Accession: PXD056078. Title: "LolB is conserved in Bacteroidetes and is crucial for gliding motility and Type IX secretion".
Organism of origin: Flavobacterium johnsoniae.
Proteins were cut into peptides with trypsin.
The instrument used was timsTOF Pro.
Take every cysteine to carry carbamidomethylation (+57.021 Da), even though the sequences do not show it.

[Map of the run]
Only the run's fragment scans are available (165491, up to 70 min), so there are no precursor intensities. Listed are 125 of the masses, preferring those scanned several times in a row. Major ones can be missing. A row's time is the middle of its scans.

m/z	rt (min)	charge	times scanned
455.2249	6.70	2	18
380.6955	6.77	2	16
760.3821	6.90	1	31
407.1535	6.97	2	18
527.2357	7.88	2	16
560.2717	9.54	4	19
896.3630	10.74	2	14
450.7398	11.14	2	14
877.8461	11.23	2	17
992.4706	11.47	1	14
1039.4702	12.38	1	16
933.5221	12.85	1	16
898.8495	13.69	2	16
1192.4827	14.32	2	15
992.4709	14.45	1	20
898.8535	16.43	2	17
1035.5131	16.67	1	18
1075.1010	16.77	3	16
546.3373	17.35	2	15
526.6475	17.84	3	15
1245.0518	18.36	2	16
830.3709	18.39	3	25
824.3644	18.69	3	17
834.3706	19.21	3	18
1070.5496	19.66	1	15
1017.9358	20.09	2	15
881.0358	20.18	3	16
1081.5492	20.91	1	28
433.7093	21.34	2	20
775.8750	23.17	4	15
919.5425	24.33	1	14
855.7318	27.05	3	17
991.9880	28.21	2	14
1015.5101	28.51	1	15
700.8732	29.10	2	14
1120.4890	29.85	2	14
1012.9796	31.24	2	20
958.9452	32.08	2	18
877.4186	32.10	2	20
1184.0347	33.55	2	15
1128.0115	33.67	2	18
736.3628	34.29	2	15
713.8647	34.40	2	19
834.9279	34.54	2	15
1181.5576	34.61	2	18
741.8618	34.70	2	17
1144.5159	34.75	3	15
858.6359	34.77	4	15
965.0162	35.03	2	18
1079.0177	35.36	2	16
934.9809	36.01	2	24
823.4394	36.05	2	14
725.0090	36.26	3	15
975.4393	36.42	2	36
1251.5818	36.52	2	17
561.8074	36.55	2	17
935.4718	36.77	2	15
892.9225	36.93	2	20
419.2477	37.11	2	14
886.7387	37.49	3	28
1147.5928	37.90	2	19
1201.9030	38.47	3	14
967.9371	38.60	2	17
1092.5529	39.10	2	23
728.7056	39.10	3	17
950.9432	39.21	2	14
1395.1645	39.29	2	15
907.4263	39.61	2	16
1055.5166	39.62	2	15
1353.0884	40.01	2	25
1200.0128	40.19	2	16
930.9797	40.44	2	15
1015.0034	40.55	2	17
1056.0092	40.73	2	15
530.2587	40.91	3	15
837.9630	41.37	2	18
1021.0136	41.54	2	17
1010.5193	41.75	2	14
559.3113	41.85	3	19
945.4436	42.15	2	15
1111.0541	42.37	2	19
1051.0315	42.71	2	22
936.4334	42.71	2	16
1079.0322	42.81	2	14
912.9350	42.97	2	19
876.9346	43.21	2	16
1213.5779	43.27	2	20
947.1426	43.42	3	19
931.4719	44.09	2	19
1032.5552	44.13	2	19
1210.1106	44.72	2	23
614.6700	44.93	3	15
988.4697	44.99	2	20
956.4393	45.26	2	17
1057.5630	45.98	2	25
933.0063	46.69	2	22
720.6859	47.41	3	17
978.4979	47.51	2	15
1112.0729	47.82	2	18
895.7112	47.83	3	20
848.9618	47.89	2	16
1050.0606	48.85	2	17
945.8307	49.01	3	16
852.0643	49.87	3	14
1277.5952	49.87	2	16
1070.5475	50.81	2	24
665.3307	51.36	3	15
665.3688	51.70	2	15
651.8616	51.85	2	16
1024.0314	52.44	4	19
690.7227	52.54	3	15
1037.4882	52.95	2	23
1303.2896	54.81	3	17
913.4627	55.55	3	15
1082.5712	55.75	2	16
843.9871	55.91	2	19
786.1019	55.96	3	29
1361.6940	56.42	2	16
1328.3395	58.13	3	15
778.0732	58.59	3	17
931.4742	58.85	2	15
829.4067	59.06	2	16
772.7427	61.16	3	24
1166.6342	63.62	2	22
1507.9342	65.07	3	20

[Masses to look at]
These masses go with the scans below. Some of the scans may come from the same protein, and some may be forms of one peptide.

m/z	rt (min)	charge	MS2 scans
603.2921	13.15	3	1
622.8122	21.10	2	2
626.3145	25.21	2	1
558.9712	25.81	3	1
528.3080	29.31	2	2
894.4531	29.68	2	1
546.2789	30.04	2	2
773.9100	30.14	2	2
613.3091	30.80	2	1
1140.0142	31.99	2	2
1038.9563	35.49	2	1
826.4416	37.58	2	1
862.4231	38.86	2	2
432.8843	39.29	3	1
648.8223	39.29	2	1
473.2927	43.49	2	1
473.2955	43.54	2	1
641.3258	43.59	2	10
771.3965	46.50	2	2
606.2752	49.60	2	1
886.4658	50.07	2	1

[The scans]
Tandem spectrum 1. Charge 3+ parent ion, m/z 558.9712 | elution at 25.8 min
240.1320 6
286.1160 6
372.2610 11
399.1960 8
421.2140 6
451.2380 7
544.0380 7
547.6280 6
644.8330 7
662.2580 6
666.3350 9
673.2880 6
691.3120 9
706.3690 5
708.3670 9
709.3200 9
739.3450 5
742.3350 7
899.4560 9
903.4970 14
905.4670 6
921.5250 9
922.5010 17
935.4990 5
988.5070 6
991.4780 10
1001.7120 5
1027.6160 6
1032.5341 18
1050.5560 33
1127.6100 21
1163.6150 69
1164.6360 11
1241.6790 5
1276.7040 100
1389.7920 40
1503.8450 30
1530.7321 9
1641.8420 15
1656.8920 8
Peptide matches:
1. GNNLLLEEYEKPKK (high)
Peak annotations: b3 at 286.1160 | y3 at 372.2610 | b4 at 399.1960 | y7-H2O at 903.4970 | y8-H2O at 1032.5341 | y8 at 1050.5560 | y9 at 1163.6150 | y10 at 1276.7040 | y11 at 1389.7920 | y12 at 1503.8450

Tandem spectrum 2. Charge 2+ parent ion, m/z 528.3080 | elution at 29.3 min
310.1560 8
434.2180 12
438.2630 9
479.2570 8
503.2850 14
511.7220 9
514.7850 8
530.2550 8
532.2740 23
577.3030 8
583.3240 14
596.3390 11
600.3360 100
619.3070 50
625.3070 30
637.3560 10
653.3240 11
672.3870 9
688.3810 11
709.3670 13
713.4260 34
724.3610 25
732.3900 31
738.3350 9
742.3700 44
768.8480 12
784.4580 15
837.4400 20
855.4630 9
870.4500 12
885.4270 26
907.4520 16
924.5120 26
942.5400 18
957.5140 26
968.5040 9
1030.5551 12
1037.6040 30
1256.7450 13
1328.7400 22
Peptide matches:
1. LGTALPENLK (very high)
Peak annotations: b5-H2O at 438.2630 | y4 at 503.2850 | y5 at 600.3360 | y6 at 713.4260 | y7 at 784.4580 | y9-H2O at 924.5120 | y9 at 942.5400

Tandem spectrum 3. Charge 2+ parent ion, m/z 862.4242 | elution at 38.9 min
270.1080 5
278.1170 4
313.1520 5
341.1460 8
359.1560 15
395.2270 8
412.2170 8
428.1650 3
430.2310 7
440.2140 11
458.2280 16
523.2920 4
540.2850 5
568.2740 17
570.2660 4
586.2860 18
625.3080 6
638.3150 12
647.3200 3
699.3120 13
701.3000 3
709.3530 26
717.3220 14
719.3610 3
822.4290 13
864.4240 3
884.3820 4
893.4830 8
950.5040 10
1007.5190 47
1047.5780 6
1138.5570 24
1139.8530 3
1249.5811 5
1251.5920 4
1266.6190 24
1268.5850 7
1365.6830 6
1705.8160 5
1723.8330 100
Peptide matches:
1. EGTAVQMGGAIADQFTK (very high)
Peak annotations: b3-H2O at 270.1080 | b4-H2O at 341.1460 | b4 at 359.1560 | y3 at 395.2270 | a5 at 430.2310 | b5-H2O at 440.2140 | b5 at 458.2280 | y4 at 523.2920 | b6-H2O at 568.2740 | b6 at 586.2860 | y12-NH3 2+ at 625.3080 | y5 at 638.3150 | b7-H2O at 699.3120 | y6 at 709.3530 | b7 at 717.3220 | y7 at 822.4290 | b10-H2O at 884.3820 | y8 at 893.4830 | y9 at 950.5040 | y10 at 1007.5190 | y11 at 1138.5570 | y12-NH3 at 1249.5811 | y12 at 1266.6190 | y13 at 1365.6830 | precursor at 1723.8330

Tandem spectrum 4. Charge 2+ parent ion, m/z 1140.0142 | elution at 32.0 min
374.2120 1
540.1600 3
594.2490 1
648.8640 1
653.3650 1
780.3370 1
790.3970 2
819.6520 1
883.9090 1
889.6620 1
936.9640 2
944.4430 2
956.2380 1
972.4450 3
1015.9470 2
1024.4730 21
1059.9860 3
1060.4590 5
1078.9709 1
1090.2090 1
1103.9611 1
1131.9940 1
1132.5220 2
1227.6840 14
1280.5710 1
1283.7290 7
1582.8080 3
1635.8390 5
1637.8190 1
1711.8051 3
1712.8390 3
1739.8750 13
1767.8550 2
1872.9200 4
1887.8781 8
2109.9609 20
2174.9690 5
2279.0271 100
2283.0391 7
Peptide matches: none found

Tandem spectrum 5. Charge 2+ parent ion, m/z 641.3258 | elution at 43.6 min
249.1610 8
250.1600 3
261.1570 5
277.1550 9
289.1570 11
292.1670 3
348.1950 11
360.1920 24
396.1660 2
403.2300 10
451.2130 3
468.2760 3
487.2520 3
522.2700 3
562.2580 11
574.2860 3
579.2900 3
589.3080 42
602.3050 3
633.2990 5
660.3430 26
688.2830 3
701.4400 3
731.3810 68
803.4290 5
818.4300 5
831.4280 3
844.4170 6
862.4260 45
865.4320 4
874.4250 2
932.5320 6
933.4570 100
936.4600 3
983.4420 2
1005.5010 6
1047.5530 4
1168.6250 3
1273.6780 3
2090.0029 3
Peptide matches: unassigned

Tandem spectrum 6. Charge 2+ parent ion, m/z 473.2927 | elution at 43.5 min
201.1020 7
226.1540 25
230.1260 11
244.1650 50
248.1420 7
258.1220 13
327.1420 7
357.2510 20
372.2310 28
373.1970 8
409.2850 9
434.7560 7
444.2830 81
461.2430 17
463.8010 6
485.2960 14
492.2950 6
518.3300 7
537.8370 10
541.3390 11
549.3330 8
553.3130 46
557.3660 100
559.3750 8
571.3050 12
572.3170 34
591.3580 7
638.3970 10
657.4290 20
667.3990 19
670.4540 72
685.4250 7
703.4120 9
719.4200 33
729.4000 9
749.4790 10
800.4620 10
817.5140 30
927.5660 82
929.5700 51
Peptide matches:
1. QFLLSLPK (very high)
Peak annotations: y2-H2O at 226.1540 | y2 at 244.1650 | a2 at 248.1420 | b2-H2O at 258.1220 | y3 at 357.2510 | y4 at 444.2830 | y5 at 557.3660 | b5-NH3 at 572.3170 | y6 at 670.4540 | y7 at 817.5140

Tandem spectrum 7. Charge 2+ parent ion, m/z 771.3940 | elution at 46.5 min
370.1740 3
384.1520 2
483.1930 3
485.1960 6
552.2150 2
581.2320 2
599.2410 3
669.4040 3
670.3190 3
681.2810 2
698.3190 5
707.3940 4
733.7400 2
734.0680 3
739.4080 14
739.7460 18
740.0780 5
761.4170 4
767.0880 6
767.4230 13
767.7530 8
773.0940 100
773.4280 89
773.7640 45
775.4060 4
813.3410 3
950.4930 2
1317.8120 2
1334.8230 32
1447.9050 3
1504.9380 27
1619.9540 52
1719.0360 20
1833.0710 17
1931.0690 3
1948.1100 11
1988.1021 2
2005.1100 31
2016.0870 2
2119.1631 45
Peptide matches:
1. M[+15.9949]FYMFSFLRRK (low)
Peak annotations: -

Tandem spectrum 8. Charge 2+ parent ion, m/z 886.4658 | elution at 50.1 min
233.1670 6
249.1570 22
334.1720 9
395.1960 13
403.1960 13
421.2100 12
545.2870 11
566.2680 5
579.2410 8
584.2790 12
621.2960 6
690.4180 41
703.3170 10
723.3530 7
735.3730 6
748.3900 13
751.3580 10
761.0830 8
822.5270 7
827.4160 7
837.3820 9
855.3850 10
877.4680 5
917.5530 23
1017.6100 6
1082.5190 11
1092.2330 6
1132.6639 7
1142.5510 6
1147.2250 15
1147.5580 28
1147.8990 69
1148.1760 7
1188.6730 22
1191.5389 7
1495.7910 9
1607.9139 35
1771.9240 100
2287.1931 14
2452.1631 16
Peptide matches:
1. YIGSYGDVINPVAYLK (high)
Peak annotations: a2 at 249.1570 | b3 at 334.1720 | b4-H2O at 403.1960 | b4 at 421.2100 | b5-H2O at 566.2680 | b5 at 584.2790 | y6 at 690.4180 | y14 2+ at 748.3900 | b8-H2O at 837.3820 | b8 at 855.3850 | precursor-H2O 2+ at 877.4680 | y8 at 917.5530 | b10 at 1082.5190 | y11 at 1188.6730 | y14 at 1495.7910 | precursor at 1771.9240

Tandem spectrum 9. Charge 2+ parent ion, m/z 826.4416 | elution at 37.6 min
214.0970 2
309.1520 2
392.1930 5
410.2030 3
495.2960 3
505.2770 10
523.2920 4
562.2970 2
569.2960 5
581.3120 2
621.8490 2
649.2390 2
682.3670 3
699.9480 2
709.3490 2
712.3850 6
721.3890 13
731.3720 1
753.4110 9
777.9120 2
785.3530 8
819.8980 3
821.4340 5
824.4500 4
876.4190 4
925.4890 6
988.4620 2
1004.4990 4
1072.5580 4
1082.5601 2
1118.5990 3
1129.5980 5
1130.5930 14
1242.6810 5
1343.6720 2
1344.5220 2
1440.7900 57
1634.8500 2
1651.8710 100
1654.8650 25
Peptide matches: unknown

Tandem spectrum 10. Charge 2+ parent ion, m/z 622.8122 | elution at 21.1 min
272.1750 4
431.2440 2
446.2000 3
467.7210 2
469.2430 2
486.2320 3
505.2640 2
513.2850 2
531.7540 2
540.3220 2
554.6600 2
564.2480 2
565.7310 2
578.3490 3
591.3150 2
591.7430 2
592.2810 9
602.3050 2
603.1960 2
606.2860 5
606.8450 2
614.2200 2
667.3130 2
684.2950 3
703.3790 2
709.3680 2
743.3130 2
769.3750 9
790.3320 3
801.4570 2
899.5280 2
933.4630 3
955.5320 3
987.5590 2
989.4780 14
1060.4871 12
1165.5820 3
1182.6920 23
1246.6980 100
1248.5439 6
Peptide matches:
1. ALAGYTYQETK (high)
Peak annotations: y8-H2O 2+ at 486.2320 | y4 at 505.2640 | y6 at 769.3750 | y9 at 1060.4871

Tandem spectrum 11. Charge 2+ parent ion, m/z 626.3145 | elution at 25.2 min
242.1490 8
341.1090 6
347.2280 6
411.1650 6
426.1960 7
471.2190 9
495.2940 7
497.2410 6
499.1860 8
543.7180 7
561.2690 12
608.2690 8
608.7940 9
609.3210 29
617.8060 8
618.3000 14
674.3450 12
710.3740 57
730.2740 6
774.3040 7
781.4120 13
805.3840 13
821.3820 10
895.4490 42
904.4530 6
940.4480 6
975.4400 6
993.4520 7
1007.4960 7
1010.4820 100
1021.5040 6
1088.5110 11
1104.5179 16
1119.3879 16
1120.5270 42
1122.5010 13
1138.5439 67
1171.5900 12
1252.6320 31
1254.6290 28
Peptide matches:
1. IQDNATDFTVK (very high)
Peak annotations: b2 at 242.1490 | y3 at 347.2280 | b4 at 471.2190 | y10-NH3 2+ at 561.2690 | y5 at 609.3210 | precursor-NH3 2+ at 617.8060 | y6 at 710.3740 | y7 at 781.4120 | y8 at 895.4490 | y9-NH3 at 993.4520 | y9 at 1010.4820 | b10-NH3 at 1088.5110 | y10-H2O at 1120.5270 | y10 at 1138.5439

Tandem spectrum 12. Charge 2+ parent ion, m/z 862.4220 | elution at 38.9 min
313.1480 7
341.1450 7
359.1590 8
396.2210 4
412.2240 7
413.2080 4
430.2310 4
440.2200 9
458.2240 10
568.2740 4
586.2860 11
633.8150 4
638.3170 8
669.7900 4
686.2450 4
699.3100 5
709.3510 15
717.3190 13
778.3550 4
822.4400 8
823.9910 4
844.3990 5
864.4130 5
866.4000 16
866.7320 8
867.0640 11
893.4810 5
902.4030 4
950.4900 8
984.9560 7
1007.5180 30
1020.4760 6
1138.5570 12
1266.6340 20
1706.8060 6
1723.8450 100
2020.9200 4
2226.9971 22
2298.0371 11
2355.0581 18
Same precursor as scan 3 and at about the same time. Recurring here: scan 3's y5, y6, y7, y8, y9, y10, y11 and y12.
Peptide matches:
1. EGTAVQMGGAIADQFTK (very high)
Peak annotations: b4-H2O at 341.1450 | b4 at 359.1590 | a5 at 430.2310 | b5-H2O at 440.2200 | b5 at 458.2240 | b6-H2O at 568.2740 | b6 at 586.2860 | y12 2+ at 633.8150 | y5 at 638.3170 | b7-H2O at 699.3100 | y6 at 709.3510 | b7 at 717.3190 | y7 at 822.4400 | y8 at 893.4810 | b10 at 902.4030 | y9 at 950.4900 | y10 at 1007.5180 | y11 at 1138.5570 | y12 at 1266.6340 | precursor at 1723.8450

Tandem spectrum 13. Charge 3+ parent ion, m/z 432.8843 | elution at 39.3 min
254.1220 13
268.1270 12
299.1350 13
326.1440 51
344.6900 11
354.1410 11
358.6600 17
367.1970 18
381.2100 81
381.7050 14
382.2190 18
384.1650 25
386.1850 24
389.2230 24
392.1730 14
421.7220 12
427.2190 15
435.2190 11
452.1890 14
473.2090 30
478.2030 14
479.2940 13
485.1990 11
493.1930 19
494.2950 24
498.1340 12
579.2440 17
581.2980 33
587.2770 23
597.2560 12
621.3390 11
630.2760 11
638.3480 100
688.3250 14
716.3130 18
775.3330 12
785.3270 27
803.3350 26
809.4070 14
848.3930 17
Peptide matches:
1. STHFWGSLFSK (very high)
Peak annotations: b3 at 326.1440 | b6 2+ at 358.6600 | y3 at 381.2100 | internal SLFS at 435.2190 | b4 at 473.2090 | internal FWGS at 478.2030 | y4 at 494.2950 | y6 at 638.3480 | b6 at 716.3130 | b7-H2O at 785.3270 | b7 at 803.3350

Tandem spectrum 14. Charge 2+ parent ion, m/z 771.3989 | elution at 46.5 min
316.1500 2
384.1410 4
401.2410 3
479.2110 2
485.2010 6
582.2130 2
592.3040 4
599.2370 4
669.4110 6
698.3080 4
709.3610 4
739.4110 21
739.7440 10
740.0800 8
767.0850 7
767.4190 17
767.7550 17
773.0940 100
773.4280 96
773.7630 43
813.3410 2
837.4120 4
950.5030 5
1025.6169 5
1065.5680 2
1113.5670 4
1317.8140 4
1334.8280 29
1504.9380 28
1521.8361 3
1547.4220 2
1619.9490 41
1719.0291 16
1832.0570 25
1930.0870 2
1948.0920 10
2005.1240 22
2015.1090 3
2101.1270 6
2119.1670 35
Peptide matches:
1. ISDLYIEDASFLR (high)
Peak annotations: b3 at 316.1500 | b5 at 592.3040 | y7 at 837.4120 | y8 at 950.5030 | y9 at 1113.5670

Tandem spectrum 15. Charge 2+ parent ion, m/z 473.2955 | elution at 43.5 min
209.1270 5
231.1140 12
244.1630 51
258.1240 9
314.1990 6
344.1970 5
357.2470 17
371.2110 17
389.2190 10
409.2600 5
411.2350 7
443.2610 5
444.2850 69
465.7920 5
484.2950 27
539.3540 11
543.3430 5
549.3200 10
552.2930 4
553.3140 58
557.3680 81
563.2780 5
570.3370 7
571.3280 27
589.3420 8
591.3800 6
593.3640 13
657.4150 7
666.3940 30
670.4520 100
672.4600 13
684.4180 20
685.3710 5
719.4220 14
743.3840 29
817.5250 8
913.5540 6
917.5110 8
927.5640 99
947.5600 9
Same precursor as scan 6 and at about the same time. Recurring here: that scan's y2, y3, y4, y5, y6 and y7.
Peptide matches:
1. QFLLSLPK (very high)
Peak annotations: y2 at 244.1630 | b2-H2O at 258.1240 | y3 at 357.2470 | b3-H2O at 371.2110 | b3 at 389.2190 | y7 2+ at 409.2600 | y4 at 444.2850 | b4-H2O at 484.2950 | y5-H2O at 539.3540 | y5 at 557.3680 | b5-H2O at 571.3280 | b5 at 589.3420 | y6 at 670.4520 | b6-H2O at 684.4180 | y7 at 817.5250

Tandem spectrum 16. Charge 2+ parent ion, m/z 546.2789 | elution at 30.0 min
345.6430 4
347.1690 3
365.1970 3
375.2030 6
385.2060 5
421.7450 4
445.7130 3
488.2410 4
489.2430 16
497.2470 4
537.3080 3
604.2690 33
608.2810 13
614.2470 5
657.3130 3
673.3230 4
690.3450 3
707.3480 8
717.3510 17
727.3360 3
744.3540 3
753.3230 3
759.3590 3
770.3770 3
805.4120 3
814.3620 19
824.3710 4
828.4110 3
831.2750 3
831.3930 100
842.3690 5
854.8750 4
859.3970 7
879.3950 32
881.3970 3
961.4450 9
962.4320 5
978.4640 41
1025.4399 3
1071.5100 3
Peptide matches:
1. IFNLDNAER (very high)
Peak annotations: b3 at 375.2030 | y4 at 489.2430 | y5 at 604.2690 | b6 at 717.3510 | b7-H2O at 770.3770 | y7-NH3 at 814.3620 | y7 at 831.3930 | y8-NH3 at 961.4450 | y8 at 978.4640

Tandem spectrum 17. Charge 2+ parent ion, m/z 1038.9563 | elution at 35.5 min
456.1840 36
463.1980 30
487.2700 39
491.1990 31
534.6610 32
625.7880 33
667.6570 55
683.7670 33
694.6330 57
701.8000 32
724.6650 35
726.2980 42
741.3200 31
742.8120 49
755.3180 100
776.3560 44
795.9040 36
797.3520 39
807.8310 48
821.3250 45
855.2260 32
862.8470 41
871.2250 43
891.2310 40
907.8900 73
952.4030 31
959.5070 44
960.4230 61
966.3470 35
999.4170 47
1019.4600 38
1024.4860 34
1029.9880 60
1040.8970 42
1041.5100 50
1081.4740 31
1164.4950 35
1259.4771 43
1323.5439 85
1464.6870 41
Peptide matches:
1. DFYTVEGTGFDNEDPSQR (high)
Peak annotations: y4 at 487.2700 | y13 2+ at 726.2980 | b6 at 755.3180 | y16 2+ at 907.8900 | b9-H2O at 952.4030 | y10 at 1164.4950

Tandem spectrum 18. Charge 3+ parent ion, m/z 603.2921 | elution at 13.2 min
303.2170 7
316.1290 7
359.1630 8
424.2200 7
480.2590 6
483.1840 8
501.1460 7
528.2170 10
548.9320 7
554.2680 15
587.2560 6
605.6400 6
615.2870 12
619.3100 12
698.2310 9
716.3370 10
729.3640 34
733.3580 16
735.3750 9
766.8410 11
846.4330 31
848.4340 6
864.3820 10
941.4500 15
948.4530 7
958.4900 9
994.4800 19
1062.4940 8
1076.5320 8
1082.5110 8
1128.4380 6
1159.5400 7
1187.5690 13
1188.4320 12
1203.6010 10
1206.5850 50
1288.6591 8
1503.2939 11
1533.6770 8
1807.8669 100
Peptide matches:
1. FKDENGDGVINNSDRK (high)
Peak annotations: y2 at 303.2170 | y5 at 619.3100 | y6-NH3 at 716.3370 | y6 at 733.3580 | y14 2+ at 766.8410 | y7 at 846.4330

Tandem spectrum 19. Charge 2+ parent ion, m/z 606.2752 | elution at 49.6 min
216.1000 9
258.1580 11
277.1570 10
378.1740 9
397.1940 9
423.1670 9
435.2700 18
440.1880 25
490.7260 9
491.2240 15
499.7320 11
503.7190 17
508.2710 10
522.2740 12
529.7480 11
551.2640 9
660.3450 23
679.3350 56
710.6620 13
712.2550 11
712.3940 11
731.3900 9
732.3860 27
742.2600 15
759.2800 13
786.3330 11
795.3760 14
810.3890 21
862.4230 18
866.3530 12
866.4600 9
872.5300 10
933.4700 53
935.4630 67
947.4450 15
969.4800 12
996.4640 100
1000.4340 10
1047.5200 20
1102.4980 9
Peptide matches:
1. TNWMDEIFR (very high)
Peak annotations: b2 at 216.1000 | y3 at 435.2700 | y5 at 679.3350 | b6-H2O at 759.2800 | y6 at 810.3890 | y7 at 996.4640
Further peaks fit a co-eluting peptide: YLAMAAWLDR/2 at m/z 605.31, with b2 at 277.1570 | y5 at 660.3450 | y6 at 731.3900 | y7 at 862.4230 | y8 at 933.4700

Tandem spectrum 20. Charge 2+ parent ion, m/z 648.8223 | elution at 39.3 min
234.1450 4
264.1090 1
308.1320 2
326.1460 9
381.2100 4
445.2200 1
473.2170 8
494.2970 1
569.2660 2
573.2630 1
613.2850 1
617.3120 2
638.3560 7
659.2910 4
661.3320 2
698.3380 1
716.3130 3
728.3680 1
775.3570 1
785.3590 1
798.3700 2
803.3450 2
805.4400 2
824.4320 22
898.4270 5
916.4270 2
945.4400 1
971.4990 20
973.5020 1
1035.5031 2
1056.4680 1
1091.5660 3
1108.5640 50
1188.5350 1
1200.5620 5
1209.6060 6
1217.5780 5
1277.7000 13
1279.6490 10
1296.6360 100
The same neutral mass as scan 13, at another charge and at about the same time. The peaks in common include that scan's b3, b4, b6, b7, y3, y4 and y6.
Peptide matches:
1. STHFWGSLFSK (very high)
Peak annotations: y2 at 234.1450 | b3-H2O at 308.1320 | b3 at 326.1460 | y3 at 381.2100 | a4 at 445.2200 | b4 at 473.2170 | y4 at 494.2970 | y6 at 638.3560 | b5 at 659.2910 | b6 at 716.3130 | a7 at 775.3570 | b7 at 803.3450 | y7 at 824.4320 | b8-H2O at 898.4270 | b8 at 916.4270 | y8 at 971.4990 | y9 at 1108.5640 | y10 at 1209.6060 | precursor at 1296.6360

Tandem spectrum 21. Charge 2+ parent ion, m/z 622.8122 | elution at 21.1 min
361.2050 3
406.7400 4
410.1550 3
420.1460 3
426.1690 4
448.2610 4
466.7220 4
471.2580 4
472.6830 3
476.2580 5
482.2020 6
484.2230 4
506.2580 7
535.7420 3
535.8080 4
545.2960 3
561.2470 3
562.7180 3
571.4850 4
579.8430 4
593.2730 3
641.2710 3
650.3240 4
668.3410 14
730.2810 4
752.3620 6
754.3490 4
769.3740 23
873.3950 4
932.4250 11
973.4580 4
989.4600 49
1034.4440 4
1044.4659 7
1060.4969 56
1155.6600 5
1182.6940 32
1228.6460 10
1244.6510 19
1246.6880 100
Peptide matches:
1. ALAGYTYQETK (high)
Peak annotations: y7 2+ at 466.7220 | y6 at 769.3740 | y8 at 989.4600 | y9 at 1060.4969

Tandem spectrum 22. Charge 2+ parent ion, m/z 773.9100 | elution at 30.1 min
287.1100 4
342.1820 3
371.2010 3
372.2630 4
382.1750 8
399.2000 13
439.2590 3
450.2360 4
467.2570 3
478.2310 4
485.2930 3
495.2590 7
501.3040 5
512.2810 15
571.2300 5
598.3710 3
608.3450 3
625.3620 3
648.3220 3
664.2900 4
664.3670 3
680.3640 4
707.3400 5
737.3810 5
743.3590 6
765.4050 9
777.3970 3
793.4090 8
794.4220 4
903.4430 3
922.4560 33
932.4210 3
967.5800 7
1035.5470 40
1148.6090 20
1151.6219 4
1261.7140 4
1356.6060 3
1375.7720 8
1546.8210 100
Against scan 1, the neutral mass is about 128.09 Da lighter. The peaks in common include that scan's b4. Shifted by that mass: scan 1's y8 to 922.4560 (y7 here), y9 to 1035.5470 (y8 here), y10 to 1148.6090 (y9 here), y11 to 1261.7140 (y10 here), y12 to 1375.7720 (y11 here).
Peptide matches:
1. GNNLLLEEYEKPK (very high)
Peak annotations: y3 at 372.2630 | b4-NH3 at 382.1750 | b4 at 399.2000 | b5-NH3 at 495.2590 | y4 at 501.3040 | b5 at 512.2810 | b6-NH3 at 608.3450 | b6 at 625.3620 | y5 at 664.3670 | b7-NH3 at 737.3810 | precursor-NH3 2+ at 765.4050 | y6 at 793.4090 | y7 at 922.4560 | y8 at 1035.5470 | y9 at 1148.6090 | y10 at 1261.7140 | y11 at 1375.7720 | precursor at 1546.8210

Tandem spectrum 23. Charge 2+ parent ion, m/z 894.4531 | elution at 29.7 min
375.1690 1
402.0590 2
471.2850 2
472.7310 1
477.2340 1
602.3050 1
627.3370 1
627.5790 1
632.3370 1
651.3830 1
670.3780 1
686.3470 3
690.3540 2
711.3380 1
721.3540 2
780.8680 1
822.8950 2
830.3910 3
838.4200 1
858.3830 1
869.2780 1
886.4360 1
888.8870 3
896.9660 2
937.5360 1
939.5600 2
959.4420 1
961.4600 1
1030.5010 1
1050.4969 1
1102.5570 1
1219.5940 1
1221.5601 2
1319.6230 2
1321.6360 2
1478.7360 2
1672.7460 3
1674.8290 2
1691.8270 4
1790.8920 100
Peptide matches: none found

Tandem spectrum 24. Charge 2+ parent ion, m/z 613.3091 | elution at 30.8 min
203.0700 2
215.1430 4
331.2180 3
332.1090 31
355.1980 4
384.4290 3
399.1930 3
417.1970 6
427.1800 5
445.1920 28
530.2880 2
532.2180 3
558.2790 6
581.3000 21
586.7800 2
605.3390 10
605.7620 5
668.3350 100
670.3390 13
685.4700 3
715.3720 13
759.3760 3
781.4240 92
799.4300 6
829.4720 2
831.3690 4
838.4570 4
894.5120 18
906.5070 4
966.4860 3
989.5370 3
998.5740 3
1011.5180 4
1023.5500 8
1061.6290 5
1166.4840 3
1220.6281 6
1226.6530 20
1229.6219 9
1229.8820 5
Peptide matches:
1. SDEIISSYVGR (very high)
Peak annotations: b2 at 203.0700 | b3 at 332.1090 | a4 at 417.1970 | b4-H2O at 427.1800 | b4 at 445.1920 | b5 at 558.2790 | y5 at 581.3000 | y6 at 668.3350 | y7 at 781.4240 | y8 at 894.5120 | y9 at 1023.5500

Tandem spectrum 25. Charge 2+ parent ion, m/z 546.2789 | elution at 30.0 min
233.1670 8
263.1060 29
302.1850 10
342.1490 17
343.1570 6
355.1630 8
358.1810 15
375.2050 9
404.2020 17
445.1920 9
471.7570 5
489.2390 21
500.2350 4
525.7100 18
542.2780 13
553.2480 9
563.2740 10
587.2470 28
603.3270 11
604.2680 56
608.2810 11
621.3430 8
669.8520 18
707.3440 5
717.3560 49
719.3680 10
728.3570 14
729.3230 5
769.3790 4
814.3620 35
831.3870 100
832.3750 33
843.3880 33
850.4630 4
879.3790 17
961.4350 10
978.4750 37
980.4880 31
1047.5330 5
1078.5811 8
The same precursor as scan 16 and at about the same time. Shared peaks include that scan's b3, b6, y4, y5, y7 and y8.
Peptide matches:
1. IFNLDNAER (very high)
Peak annotations: a2 at 233.1670 | b3-NH3 at 358.1810 | b3 at 375.2050 | y4 at 489.2390 | y5-NH3 at 587.2470 | y5 at 604.2680 | b6 at 717.3560 | y7-NH3 at 814.3620 | y7 at 831.3870 | y8-NH3 at 961.4350 | y8 at 978.4750

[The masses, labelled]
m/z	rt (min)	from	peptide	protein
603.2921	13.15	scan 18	FKDENGDGVINNSDRK	TonB-linked outer membrane protein, SusC/RagA family (A0A1M5MWP8)
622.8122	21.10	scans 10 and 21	ALAGYTYQETK	TonB-linked outer membrane protein, SusC/RagA family (A0A1M5MWP8)
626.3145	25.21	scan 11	IQDNATDFTVK	TonB-linked outer membrane protein, SusC/RagA family (A0A1M5MWP8)
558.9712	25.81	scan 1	GNNLLLEEYEKPKK	H+/Cl-antiporter ClcA (A0A1M5NT96)
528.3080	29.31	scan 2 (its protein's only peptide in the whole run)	LGTALPENLK	Knr4/Smi1-like domain-containing protein (A0A1M5TT68) (rests on one peptide)
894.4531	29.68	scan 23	unlabelled	-
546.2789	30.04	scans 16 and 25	IFNLDNAER	H+/Cl-antiporter ClcA (A0A1M5NT96)
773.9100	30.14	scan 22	GNNLLLEEYEKPK	H+/Cl-antiporter ClcA (A0A1M5NT96)
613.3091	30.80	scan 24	SDEIISSYVGR	TonB-linked outer membrane protein, SusC/RagA family (A0A1M5MWP8)
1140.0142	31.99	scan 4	unlabelled	-
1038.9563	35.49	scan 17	DFYTVEGTGFDNEDPSQR	TonB-linked outer membrane protein, SusC/RagA family (A0A1M5MWP8)
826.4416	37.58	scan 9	unlabelled	-
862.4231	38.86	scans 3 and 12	EGTAVQMGGAIADQFTK	H+/Cl-antiporter ClcA (A0A1M5NT96)
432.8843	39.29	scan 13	STHFWGSLFSK	H+/Cl-antiporter ClcA (A0A1M5NT96)
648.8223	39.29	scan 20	STHFWGSLFSK	H+/Cl-antiporter ClcA (A0A1M5NT96)
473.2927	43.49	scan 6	QFLLSLPK	H+/Cl-antiporter ClcA (A0A1M5NT96)
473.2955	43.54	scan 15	QFLLSLPK	H+/Cl-antiporter ClcA (A0A1M5NT96)
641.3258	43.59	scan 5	unlabelled	-
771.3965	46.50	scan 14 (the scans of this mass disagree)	ISDLYIEDASFLR	TonB-linked outer membrane protein, SusC/RagA family (A0A1M5MWP8)
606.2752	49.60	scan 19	TNWMDEIFR	TonB-linked outer membrane protein, SusC/RagA family (A0A1M5MWP8)
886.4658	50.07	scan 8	YIGSYGDVINPVAYLK	TonB-linked outer membrane protein, SusC/RagA family (A0A1M5MWP8)

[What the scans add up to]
- Scans 1, 3, 6, 12, 13, 15, 16, 20, 22 and 25: 6 peptides of H+/Cl-antiporter ClcA (SAMN05444388_105118, A0A1M5NT96). These scans cover residues 8-15, 76-89, 116-141 and 238-248 of its 418 residues.
- Scans 8, 10, 11, 14, 17, 18, 19, 21 and 24: 8 peptides of TonB-linked outer membrane protein, SusC/RagA family (SAMN05444388_104335, A0A1M5MWP8). These scans cover residues 399-407, 516-531, 567-577, 619-629, 631-648, 664-674, 946-961 and 1047-1059 of its 1128 residues.